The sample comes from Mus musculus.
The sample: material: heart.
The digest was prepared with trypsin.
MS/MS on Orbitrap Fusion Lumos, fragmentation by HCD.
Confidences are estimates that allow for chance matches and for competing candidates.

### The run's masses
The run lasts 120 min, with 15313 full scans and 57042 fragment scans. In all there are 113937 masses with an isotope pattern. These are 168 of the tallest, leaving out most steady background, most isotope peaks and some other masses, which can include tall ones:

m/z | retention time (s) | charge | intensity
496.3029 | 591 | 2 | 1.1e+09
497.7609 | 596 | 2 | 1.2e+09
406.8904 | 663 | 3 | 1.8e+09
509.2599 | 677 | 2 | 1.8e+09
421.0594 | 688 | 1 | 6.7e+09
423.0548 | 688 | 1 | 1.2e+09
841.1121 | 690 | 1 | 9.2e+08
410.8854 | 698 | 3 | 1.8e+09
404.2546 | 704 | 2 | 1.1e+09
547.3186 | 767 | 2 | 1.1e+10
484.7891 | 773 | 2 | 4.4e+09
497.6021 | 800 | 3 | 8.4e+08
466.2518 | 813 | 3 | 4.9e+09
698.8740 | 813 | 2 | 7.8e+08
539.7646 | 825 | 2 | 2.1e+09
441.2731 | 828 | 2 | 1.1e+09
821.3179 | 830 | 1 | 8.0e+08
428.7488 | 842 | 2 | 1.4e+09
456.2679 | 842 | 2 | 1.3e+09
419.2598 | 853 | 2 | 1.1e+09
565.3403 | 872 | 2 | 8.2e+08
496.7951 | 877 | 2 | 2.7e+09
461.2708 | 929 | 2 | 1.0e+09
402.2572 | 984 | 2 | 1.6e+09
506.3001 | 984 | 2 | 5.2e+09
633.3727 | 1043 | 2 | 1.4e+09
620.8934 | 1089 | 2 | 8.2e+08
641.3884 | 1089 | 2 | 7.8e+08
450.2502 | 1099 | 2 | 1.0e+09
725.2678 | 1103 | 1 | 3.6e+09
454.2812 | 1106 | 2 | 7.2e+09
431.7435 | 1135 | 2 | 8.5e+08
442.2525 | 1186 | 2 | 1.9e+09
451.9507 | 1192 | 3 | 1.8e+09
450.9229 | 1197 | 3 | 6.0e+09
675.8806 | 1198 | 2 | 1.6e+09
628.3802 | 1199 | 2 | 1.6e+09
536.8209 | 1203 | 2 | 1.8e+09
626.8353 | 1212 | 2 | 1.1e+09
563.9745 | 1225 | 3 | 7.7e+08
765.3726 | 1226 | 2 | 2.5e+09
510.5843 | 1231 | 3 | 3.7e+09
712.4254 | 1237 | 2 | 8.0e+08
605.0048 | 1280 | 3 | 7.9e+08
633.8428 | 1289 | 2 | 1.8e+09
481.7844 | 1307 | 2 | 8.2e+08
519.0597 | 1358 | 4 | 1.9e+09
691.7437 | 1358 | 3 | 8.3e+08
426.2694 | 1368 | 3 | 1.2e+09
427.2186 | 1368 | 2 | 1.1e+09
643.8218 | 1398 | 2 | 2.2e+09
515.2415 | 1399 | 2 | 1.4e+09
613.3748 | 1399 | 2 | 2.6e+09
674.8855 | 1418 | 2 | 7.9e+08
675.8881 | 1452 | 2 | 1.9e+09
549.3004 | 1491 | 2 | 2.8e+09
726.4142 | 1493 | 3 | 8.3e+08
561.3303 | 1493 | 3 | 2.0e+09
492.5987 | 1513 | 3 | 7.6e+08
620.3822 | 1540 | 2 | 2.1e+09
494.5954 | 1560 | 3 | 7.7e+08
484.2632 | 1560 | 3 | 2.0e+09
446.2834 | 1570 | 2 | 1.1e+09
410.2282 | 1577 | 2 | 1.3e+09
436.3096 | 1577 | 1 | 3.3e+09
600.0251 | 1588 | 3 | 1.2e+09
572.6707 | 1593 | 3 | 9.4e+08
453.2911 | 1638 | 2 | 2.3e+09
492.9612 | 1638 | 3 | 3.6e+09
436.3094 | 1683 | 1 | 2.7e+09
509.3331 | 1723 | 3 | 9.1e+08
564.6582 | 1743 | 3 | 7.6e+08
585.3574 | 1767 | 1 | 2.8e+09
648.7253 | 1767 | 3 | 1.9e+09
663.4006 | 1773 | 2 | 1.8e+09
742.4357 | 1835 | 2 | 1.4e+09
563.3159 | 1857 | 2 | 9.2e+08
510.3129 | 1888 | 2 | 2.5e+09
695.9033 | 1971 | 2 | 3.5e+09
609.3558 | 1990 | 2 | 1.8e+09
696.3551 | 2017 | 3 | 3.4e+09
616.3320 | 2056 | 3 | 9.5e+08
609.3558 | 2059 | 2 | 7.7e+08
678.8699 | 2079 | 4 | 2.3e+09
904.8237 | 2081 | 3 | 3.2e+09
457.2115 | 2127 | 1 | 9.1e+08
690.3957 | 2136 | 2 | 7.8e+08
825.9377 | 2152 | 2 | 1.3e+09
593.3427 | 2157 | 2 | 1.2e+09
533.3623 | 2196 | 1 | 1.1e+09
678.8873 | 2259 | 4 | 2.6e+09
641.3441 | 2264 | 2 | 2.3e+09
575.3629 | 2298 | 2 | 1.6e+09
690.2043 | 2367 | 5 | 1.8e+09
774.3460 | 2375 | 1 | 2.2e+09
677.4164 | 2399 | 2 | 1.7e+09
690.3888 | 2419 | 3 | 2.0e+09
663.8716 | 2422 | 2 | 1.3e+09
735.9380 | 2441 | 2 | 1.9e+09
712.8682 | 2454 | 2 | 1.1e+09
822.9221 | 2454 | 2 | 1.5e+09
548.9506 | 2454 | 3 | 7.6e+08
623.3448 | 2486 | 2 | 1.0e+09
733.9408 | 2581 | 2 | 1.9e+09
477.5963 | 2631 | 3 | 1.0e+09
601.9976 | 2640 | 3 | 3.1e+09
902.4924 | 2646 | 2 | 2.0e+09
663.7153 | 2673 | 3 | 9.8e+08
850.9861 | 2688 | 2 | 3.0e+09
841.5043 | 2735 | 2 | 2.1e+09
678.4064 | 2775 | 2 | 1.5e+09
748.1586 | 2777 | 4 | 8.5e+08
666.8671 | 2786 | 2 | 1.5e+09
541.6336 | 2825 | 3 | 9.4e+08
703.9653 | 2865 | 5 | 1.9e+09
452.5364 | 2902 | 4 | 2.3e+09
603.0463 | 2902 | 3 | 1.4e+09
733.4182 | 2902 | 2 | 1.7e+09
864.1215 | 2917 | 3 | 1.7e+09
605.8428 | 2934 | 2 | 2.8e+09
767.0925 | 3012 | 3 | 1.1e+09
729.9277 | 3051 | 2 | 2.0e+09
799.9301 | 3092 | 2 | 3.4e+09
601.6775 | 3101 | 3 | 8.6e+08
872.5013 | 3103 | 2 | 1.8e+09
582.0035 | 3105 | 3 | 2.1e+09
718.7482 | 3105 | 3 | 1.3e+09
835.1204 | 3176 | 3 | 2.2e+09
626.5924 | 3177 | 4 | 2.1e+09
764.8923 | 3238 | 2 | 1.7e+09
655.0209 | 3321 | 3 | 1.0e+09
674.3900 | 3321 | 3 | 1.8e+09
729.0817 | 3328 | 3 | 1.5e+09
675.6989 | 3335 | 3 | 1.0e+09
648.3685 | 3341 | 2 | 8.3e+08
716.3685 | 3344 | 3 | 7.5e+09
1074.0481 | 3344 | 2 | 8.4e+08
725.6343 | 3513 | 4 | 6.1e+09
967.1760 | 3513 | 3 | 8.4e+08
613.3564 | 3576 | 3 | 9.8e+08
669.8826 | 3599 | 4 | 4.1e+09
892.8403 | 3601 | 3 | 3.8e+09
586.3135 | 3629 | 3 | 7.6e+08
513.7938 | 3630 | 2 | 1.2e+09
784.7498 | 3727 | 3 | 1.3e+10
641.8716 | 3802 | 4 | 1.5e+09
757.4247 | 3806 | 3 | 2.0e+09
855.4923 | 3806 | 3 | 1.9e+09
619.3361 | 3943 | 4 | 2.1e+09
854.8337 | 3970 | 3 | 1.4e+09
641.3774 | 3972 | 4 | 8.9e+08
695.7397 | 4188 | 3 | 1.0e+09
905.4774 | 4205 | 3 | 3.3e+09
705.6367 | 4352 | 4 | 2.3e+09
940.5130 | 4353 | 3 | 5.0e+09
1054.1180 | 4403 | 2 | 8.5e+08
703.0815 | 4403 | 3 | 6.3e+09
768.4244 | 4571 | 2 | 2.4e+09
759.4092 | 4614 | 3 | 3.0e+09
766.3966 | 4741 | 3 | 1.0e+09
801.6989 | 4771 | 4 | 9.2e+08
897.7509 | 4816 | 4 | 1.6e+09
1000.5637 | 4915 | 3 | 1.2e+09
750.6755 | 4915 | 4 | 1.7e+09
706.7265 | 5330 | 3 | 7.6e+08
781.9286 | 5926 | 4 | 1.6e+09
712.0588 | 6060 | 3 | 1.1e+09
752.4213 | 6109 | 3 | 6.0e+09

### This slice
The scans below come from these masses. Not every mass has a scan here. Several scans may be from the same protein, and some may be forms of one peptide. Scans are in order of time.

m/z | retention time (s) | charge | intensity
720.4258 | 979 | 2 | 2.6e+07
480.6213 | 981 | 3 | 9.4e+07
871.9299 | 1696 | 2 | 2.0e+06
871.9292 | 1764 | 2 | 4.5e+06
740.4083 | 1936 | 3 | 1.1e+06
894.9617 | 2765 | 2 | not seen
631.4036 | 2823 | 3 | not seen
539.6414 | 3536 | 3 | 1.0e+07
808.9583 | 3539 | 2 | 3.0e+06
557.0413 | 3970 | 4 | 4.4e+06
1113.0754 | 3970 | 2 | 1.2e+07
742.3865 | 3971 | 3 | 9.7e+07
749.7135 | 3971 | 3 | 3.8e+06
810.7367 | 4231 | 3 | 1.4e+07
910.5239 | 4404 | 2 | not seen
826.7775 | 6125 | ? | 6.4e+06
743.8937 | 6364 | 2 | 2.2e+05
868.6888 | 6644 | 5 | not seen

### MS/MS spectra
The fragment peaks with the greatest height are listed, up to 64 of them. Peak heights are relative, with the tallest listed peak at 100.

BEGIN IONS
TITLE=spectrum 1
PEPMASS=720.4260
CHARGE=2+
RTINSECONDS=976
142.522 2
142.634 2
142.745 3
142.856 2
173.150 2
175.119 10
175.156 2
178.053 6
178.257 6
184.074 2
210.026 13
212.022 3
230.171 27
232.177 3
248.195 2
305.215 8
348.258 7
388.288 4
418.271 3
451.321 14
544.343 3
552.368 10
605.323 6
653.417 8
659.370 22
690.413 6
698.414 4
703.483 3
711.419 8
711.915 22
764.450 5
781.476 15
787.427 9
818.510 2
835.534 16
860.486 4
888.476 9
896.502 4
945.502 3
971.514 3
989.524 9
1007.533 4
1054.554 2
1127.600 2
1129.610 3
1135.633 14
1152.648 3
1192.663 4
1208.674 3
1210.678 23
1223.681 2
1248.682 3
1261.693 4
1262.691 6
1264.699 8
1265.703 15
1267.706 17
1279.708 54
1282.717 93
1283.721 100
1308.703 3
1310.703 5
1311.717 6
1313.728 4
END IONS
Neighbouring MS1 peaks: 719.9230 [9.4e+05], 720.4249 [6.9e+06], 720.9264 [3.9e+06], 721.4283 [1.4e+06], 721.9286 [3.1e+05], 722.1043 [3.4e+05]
Rank 1: (tmtpro)-GQDDK(tmtpro)IR
Match confidence: highly likely, 85%
Source protein: EH domain-containing protein 4 (Ehd4, Q9EQP2)
Fragment matches: 711.915: prec-17^2, 835.534: y(4), 1135.633: b(5)-17, 175.119: y(1), 305.215: tag ion, 711.419: prec-18^2, 605.323: b(3), 418.271: y(4)^2, 1152.648: b(5), 703.483: y(3)-17, 818.510: y(4)-17

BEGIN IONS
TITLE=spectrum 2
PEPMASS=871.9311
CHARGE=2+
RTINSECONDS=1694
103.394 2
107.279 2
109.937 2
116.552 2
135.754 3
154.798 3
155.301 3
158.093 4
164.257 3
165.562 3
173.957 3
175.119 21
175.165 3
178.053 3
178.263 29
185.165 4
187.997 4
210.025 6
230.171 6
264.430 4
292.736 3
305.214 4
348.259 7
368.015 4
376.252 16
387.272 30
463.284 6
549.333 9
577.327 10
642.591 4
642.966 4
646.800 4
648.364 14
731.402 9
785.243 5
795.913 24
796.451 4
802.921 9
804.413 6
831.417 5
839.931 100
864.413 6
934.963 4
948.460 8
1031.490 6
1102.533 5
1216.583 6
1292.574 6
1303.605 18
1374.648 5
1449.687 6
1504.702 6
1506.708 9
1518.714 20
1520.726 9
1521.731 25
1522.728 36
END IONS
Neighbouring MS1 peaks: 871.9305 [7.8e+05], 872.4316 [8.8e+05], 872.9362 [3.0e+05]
Rank 1: (tmtpro)-ASNAM(ox)MSNNDLVR
Match confidence: highly likely, 95%
Source protein: Tropomodulin-1 (Tmod1, P49813)
Fragment matches: 839.931: prec-64^2, 387.272: y(3), 175.119: y(1), 1303.605: y(12)-64, 376.252: b(1), 648.364: b(4), 577.327: b(3), 731.402: b(5)-64, 549.333: a(3), 948.460: y(8), 348.259: a(1), 1216.583: y(11)-64, 463.284: b(2), 1031.490: y(9)-64, 1102.533: y(10)-64, 305.214: tag ion, 158.093: y(1)-17

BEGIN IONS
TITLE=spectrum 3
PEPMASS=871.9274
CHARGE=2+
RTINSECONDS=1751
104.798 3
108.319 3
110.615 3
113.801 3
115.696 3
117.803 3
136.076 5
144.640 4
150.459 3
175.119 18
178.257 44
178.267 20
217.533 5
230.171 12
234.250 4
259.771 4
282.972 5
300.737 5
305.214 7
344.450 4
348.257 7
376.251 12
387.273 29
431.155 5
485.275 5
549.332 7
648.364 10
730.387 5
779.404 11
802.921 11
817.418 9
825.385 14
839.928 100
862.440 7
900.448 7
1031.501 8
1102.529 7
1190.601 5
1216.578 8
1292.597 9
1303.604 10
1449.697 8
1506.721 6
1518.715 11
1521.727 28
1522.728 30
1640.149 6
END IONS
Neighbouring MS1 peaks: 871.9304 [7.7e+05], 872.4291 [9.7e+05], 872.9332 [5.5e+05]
The same precursor as scan 2. A modification may sit on another residue here, which would move the fragments between the two sites. Recurring here: that scan's b(1), b(4), y(1) and y(3).
Rank 1: (tmtpro)-ASNAMM(ox)SNNDLVR
Match confidence: highly likely, 95%
Close rivals: (tmtpro)-ASNAM(ox)MSNNDLVR - less likely, 5%
Source protein: Tropomodulin-1 (Tmod1, P49813)
Fragment matches (first sequence): 839.928: prec-64^2, 387.273: y(3), 175.119: y(1), 376.251: b(1), 779.404: b(5), 1303.604: y(12)-64, 648.364: b(4), 817.418: y(7), 1031.501: y(9)-64, 1216.578: y(11)-64, 305.214: tag ion, 862.440: b(6)-64, 900.448: y(8)-64, 549.332: a(3), 1102.529: y(10)-64, 348.257: a(1), 730.387: y(6), 431.155: internal-SNND, 485.275: y(4)-17

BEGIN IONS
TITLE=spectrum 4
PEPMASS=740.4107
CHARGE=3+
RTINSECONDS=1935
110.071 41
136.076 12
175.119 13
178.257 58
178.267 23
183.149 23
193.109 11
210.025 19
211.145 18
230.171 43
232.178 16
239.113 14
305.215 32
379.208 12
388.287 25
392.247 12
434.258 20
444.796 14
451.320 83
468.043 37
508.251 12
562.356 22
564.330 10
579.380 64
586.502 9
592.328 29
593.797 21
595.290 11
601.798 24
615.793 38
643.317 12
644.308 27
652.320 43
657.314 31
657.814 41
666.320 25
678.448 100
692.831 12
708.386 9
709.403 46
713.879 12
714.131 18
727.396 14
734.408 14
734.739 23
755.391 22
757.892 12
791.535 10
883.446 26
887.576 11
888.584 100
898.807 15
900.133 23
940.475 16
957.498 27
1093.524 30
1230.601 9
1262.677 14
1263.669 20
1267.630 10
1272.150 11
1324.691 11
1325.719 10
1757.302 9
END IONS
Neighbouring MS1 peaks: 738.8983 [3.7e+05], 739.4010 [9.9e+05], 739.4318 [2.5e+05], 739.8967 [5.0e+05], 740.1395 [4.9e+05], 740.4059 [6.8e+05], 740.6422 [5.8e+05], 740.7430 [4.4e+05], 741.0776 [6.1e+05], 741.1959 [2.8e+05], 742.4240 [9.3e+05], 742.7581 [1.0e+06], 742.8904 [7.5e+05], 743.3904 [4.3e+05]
Rank 1: (tmtpro)-EGTYQGH(ox)HTPIVQK(tmtpro)
Match confidence: more likely than not, 70%
Source protein: Cytochrome c oxidase subunit 3 (mt-Co3, P00416), if the peptide is right
Fragment matches: 888.584: y(5), 678.448: y(3), 451.320: y(1), 579.380: y(2), 110.071: imm(H), 657.814: b(9)-18^2 isotope, 615.793: b(8)^2, 305.215: tag ion, 657.314: b(9)-18^2, 1093.524: b(7), 592.328: b(3), 883.446: b(5), 666.320: b(9)^2, 183.149: internal-PI-28, 734.739: prec-17^3, 755.391: b(4), 562.356: y(2)-17, 434.258: b(1), 211.145: internal-PI, 940.475: b(6), 727.396: a(4), 444.796: y(5)^2, 734.408: prec-18^3, 239.113: internal-HT, 136.076: imm(Y), 564.330: a(3), 791.535: y(4)

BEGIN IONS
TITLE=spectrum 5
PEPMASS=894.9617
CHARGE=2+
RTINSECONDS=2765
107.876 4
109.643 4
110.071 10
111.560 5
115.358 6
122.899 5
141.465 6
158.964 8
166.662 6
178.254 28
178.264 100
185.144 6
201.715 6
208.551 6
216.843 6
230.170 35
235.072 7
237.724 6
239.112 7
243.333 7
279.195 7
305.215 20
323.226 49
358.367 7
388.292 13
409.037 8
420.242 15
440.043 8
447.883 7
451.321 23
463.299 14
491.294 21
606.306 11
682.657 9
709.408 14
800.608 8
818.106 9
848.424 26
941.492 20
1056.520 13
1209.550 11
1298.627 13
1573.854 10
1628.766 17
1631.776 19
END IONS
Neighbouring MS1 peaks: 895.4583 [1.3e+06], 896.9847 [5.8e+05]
Rank 1: (tmtpro)-WNQDTMEQ(deam)K(tmtpro)
Match confidence: almost certain, 99%
Source protein: Splicing factor 1 (Sf1, Q64213)
Fragment matches: 848.424: b(4), 451.321: y(1), 491.294: b(1), 305.215: tag ion, 941.492: y(5), 709.408: y(3), 463.299: a(1), 1298.627: y(8), 1056.520: y(6), 1209.550: b(7)

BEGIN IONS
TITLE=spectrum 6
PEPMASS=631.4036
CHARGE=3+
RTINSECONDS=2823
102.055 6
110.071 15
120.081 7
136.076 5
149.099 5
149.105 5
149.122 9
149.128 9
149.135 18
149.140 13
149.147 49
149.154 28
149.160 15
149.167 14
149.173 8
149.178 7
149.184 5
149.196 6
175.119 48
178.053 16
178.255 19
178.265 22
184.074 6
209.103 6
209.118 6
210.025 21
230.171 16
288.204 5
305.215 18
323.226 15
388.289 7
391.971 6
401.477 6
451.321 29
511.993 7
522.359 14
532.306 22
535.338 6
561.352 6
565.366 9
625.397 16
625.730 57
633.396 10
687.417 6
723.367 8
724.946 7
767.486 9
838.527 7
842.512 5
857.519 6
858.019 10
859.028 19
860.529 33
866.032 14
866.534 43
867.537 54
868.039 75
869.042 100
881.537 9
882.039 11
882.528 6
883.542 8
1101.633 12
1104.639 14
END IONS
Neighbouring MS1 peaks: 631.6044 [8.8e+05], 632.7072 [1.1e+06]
Rank 1: no reliable match

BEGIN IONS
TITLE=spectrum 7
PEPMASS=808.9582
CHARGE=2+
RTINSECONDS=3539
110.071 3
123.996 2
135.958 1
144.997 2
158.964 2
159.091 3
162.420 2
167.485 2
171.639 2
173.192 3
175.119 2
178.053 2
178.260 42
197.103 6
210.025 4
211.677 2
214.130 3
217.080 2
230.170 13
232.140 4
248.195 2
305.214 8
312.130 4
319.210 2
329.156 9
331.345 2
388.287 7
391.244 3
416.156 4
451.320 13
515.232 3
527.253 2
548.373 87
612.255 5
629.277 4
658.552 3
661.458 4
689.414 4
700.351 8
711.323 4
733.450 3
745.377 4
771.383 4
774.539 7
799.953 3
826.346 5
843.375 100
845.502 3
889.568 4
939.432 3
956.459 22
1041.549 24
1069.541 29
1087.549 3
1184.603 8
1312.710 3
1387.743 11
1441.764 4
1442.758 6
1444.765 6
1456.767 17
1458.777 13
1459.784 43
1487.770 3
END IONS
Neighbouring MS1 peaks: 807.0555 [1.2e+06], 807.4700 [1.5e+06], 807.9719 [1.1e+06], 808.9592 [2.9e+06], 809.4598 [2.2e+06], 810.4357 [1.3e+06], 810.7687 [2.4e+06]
Rank 1: GRDWNVDLIPK(tmtpro)
Match confidence: almost certain, 99%
Source protein: Rab GDP dissociation inhibitor alpha (Gdi1, P50396) (or a close relative)
Fragment matches: 843.375: b(7), 548.373: y(2), 1069.541: b(9), 1041.549: a(9), 956.459: b(8), 451.320: y(1), 329.156: b(3), 305.214: tag ion, 774.539: y(4), 197.103: b(2)-17, 826.346: b(7)-17, 612.255: b(5)-17, 661.458: y(3), 889.568: y(5), 629.277: b(5), 312.130: b(3)-17, 416.156: internal-DWN, 711.323: b(6)-17, 214.130: b(2), 939.432: b(8)-17, 515.232: b(4), 799.953: prec-18^2, 159.091: imm(W)

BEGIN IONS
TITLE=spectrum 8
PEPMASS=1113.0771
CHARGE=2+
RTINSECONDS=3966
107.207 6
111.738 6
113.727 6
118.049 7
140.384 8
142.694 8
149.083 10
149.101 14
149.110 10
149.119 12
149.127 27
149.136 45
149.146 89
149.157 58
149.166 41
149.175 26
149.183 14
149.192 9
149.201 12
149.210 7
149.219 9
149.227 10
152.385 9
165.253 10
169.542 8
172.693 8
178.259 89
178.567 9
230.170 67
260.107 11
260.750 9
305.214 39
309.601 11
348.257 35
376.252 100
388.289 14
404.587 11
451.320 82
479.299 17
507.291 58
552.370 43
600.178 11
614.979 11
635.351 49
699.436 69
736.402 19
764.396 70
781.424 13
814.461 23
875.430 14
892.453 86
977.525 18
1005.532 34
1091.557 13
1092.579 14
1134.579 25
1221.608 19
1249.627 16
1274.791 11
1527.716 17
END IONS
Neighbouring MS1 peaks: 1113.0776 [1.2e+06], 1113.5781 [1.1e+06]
Rank 1: (tmtpro)-AMQEQLENYDFTK(tmtpro)
Match confidence: almost certain, 99%
Source protein: EH domain-containing protein 4 (Ehd4, Q9EQP2)
Fragment matches: 376.252: b(1), 892.453: b(5), 451.320: y(1), 764.396: b(4), 699.436: y(3), 507.291: b(2), 635.351: b(3), 552.370: y(2), 305.214: tag ion, 348.257: a(1), 1005.532: b(6), 1134.579: b(7), 814.461: y(4), 736.402: a(4), 977.525: y(5), 479.299: a(2), 875.430: b(5)-17, 260.107: internal-MQ

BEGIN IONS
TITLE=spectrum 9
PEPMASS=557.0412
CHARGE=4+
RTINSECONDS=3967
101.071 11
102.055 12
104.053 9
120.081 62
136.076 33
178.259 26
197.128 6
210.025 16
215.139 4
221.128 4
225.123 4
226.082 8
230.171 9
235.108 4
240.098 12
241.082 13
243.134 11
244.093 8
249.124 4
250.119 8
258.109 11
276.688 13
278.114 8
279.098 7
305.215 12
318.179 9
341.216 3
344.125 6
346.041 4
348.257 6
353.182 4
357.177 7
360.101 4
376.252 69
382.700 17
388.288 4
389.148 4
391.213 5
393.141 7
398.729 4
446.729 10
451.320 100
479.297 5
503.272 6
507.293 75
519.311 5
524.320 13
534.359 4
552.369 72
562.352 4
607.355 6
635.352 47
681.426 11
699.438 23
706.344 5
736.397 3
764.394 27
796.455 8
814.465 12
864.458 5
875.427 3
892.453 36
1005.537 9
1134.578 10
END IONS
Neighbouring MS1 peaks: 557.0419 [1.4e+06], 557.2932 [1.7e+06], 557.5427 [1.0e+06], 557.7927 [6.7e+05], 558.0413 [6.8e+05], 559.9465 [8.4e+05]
The same neutral mass as scan 8, at another charge and at about the same time. The peaks in common include that scan's b(4), b(5), b(6), b(7), y(1), y(2), y(3) and y(4).
Rank 1: (tmtpro)-AMQEQLENYDFTK(tmtpro)
Match confidence: almost certain, 99%
Source protein: EH domain-containing protein 4 (Ehd4, Q9EQP2)
Fragment matches: 451.320: y(1), 507.293: b(2), 552.369: y(2), 376.252: b(1), 120.081: imm(F), 635.352: b(3), 892.453: b(5), 136.076: imm(Y), 764.394: b(4), 699.438: y(3), 276.688: y(2)^2, 240.098: internal-QE-18, 814.465: y(4), 102.055: imm(E), 305.215: tag ion, 258.109: internal-QE, 101.071: imm(Q), 681.426: y(3)-18, 243.134: internal-LE, 1134.578: b(7), 104.053: imm(M), 1005.537: b(6), 244.093: internal-EN, 796.455: y(4)-18, 250.119: internal-NY-28, 278.114: internal-NY, 226.082: internal-EN-18, 279.098: internal-YD, 393.141: internal-NYD, 357.177: internal-LEN, 607.355: a(3), 348.257: a(1), 864.458: a(5), 479.297: a(2), 215.139: internal-LE-28, 398.729: y(4)-18^2, 221.128: internal-FT-28, 389.148: internal-MQE, 249.124: internal-FT, 225.123: internal-LE-18, 534.359: y(2)-18, 875.427: b(5)-17, 736.397: a(4), 341.216: y(3)-18^2

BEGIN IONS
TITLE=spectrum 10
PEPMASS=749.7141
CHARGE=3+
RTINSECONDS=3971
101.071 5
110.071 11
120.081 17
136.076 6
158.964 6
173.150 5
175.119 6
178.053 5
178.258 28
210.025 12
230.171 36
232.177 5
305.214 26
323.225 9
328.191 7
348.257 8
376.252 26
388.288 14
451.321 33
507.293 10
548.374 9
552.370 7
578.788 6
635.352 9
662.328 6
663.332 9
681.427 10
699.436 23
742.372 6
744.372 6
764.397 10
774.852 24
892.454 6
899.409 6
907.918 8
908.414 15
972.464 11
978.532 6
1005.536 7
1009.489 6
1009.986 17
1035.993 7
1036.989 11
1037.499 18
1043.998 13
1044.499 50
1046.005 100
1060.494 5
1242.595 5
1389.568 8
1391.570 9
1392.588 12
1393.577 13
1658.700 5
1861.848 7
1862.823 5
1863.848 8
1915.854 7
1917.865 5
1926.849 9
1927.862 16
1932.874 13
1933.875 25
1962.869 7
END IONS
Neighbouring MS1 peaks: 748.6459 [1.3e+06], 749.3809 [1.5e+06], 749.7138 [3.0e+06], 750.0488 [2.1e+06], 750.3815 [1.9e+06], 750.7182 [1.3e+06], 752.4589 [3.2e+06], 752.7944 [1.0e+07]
Relative to scan 8, this peptide measures about 21.98 Da heavier. Shared peaks include scan 8's b(2), b(3), b(4), b(5), b(6), y(1), y(2) and y(3).
Rank 1: (tmtpro)-AMQEQLENYDFTK(tmtpro) with a sodium ion in place of a proton (+21.982 Da); the site is not settled
Match confidence: highly likely, 90%
Source protein: EH domain-containing protein 4 (Ehd4, Q9EQP2)
Fragment matches: 451.321: y(1), 305.214: tag ion, 376.252: b(1), 699.436: y(3), 120.081: imm(F), 681.427: y(3)-18, 764.397: b(4), 507.293: b(2), 635.352: b(3), 348.257: a(1), 552.370: y(2), 1005.536: b(6), 742.372: y(9)^2, 136.076: imm(Y), 892.454: b(5), 101.071: imm(Q), 1242.595: y(7)

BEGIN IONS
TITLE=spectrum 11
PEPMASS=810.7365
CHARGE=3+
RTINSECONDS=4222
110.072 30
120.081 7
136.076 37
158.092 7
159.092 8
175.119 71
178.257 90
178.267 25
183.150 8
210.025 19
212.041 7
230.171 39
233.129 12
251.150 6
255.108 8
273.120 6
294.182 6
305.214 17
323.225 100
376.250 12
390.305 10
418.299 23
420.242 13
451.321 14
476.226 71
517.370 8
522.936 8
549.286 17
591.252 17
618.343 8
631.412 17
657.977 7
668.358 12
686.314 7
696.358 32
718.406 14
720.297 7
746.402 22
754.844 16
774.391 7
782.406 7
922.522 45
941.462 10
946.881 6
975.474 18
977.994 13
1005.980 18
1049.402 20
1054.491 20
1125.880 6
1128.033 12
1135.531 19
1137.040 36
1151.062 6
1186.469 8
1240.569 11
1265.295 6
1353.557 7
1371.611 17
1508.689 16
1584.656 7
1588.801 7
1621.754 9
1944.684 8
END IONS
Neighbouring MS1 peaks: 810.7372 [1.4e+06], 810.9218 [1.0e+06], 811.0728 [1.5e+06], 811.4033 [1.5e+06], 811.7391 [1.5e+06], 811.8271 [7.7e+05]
Rank 1: not identified

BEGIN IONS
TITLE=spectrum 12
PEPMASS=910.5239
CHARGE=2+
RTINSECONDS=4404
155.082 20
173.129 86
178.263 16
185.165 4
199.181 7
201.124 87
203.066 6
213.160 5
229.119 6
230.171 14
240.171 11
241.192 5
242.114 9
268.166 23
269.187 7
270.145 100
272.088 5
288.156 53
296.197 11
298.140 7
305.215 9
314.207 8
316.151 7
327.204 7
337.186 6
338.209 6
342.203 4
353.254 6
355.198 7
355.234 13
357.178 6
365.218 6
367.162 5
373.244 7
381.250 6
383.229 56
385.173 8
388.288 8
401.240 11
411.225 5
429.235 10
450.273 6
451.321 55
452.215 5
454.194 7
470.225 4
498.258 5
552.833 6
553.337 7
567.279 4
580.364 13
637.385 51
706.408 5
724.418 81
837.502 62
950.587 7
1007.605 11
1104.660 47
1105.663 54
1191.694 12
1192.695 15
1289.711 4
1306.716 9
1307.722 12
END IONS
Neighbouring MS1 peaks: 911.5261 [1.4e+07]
Rank 1: SISIIDSPGILSGEK(tmtpro)
Match confidence: almost certain, 99%
Source protein: EH domain-containing protein 4 (Ehd4, Q9EQP2)
Fragment matches: 270.145: b(3)-18, 201.124: b(2), 173.129: a(2), 724.418: y(4), 837.502: y(5), 383.229: b(4)-18, 451.321: y(1), 1105.663: y(8) isotope, 288.156: b(3), 637.385: y(3), 1104.660: y(8), 268.166: internal-PGI, 155.082: internal-PG, 1192.695: y(9) isotope, 580.364: y(2), 1307.722: y(10) isotope, 1191.694: y(9), 296.197: internal-ISI-18, 1007.605: y(7), 401.240: b(4), 429.235: internal-SIID, 1306.716: y(10), 305.215: tag ion, 242.114: internal-SPG, 314.207: internal-ISI, 316.151: internal-IDS, 298.140: internal-IDS-18, 355.198: internal-SPGI, 373.244: a(4), 553.337: y(8)^2 isotope, 950.587: y(6), 229.119: internal-ID, 381.250: internal-PGIL, 203.066: internal-DS, 552.833: y(8)^2, 706.408: y(4)-18, 342.203: internal-IID

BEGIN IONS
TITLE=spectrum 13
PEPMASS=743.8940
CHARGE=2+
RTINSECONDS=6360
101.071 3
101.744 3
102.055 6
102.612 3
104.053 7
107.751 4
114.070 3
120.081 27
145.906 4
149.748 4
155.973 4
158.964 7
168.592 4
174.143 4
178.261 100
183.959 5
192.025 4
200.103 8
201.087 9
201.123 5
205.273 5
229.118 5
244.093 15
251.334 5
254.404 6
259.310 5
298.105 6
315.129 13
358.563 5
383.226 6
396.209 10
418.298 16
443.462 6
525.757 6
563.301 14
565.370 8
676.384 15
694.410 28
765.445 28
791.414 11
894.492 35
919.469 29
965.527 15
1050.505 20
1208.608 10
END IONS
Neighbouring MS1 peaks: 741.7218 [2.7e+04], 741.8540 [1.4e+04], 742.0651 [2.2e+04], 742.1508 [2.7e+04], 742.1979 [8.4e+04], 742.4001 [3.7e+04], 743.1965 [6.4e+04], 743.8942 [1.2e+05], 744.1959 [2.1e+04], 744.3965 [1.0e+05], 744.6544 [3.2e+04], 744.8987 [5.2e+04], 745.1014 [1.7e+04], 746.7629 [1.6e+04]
Rank 1: (tmtpro)-LFEAEAQDLF
Match confidence: almost certain, 99%
Source protein: EH domain-containing protein 4 (Ehd4, Q9EQP2)
Fragment matches: 894.492: b(5), 694.410: b(3), 765.445: b(4), 120.081: imm(F), 418.298: b(1), 965.527: b(6), 315.129: internal-AQD, 1208.608: b(8), 565.370: b(2), 102.055: imm(E), 101.071: imm(Q)

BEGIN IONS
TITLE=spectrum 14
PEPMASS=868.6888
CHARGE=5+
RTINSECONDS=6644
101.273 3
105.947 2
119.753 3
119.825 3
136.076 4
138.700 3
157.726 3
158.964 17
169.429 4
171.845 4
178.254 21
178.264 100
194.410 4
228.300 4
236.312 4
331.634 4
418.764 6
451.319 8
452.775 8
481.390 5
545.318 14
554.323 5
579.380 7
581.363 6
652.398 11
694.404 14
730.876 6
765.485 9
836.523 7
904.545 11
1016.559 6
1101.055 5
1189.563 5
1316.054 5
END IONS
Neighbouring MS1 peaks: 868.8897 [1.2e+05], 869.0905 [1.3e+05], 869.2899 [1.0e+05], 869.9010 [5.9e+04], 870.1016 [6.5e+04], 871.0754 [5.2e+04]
Rank 1: (tmtpro)-YIAIASTTVETAEPEK(tmtpro)EVEPALELLEPIDQK(tmtpro)
Match confidence: highly likely, 90%
Source protein: Rab GDP dissociation inhibitor alpha (Gdi1, P50396)
Fragment matches: 694.404: y(3), 904.545: y(5), 652.398: b(3), 765.485: b(4), 451.319: y(1), 452.775: y(5)^2, 579.380: y(2), 836.523: b(5), 581.363: b(2), 1016.559: y(6)-17, 136.076: imm(Y)

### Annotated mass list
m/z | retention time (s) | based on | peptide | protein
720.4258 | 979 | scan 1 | (tmtpro)-GQDDK(tmtpro)IR | Ehd4
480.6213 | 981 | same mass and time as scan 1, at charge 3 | (tmtpro)-GQDDK(tmtpro)IR | Ehd4
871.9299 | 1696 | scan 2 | (tmtpro)-ASNAM(ox)MSNNDLVR | Tmod1
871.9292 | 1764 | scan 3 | (tmtpro)-ASNAMM(ox)SNNDLVR (site uncertain) | Tmod1
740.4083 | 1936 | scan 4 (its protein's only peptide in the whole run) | (tmtpro)-EGTYQGH(ox)HTPIVQK(tmtpro) (uncertain) | mt-Co3, if the peptide is right (rests on one peptide)
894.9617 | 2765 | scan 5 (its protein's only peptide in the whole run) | (tmtpro)-WNQDTMEQ(deam)K(tmtpro) | Sf1 (rests on one peptide)
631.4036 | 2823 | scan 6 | unknown | -
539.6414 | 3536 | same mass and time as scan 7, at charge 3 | GRDWNVDLIPK(tmtpro) | Gdi1 (or a close relative)
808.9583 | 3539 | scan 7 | GRDWNVDLIPK(tmtpro) | Gdi1 (or a close relative)
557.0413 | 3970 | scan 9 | (tmtpro)-AMQEQLENYDFTK(tmtpro) | Ehd4
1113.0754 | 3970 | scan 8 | (tmtpro)-AMQEQLENYDFTK(tmtpro) | Ehd4
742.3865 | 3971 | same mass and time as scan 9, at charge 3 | (tmtpro)-AMQEQLENYDFTK(tmtpro) | Ehd4
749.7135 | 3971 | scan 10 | (tmtpro)-AMQEQLENYDFTK(tmtpro) plus a sodium ion in place of a proton (+21.982 Da), site not determined | Ehd4
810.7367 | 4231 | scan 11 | unknown | -
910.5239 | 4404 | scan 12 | SISIIDSPGILSGEK(tmtpro) | Ehd4
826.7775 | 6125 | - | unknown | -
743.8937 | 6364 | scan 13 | (tmtpro)-LFEAEAQDLF | Ehd4
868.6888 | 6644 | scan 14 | (tmtpro)-YIAIASTTVETAEPEK(tmtpro)EVEPALELLEPIDQK(tmtpro) | Gdi1

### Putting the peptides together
- Scans 1, 8, 9, 10, 12 and 13: 4 peptides of EH domain-containing protein 4 (Ehd4, Q9EQP2). These scans cover residues 151-165, 212-218, 273-282 and 361-373 of its 541 residues.
- Scans 7 and 14: 2 peptides of Rab GDP dissociation inhibitor alpha (Gdi1, P50396). These scans cover residues 69-79 and 349-379 of its 447 residues. 1 of the peptides could also come from a close relative.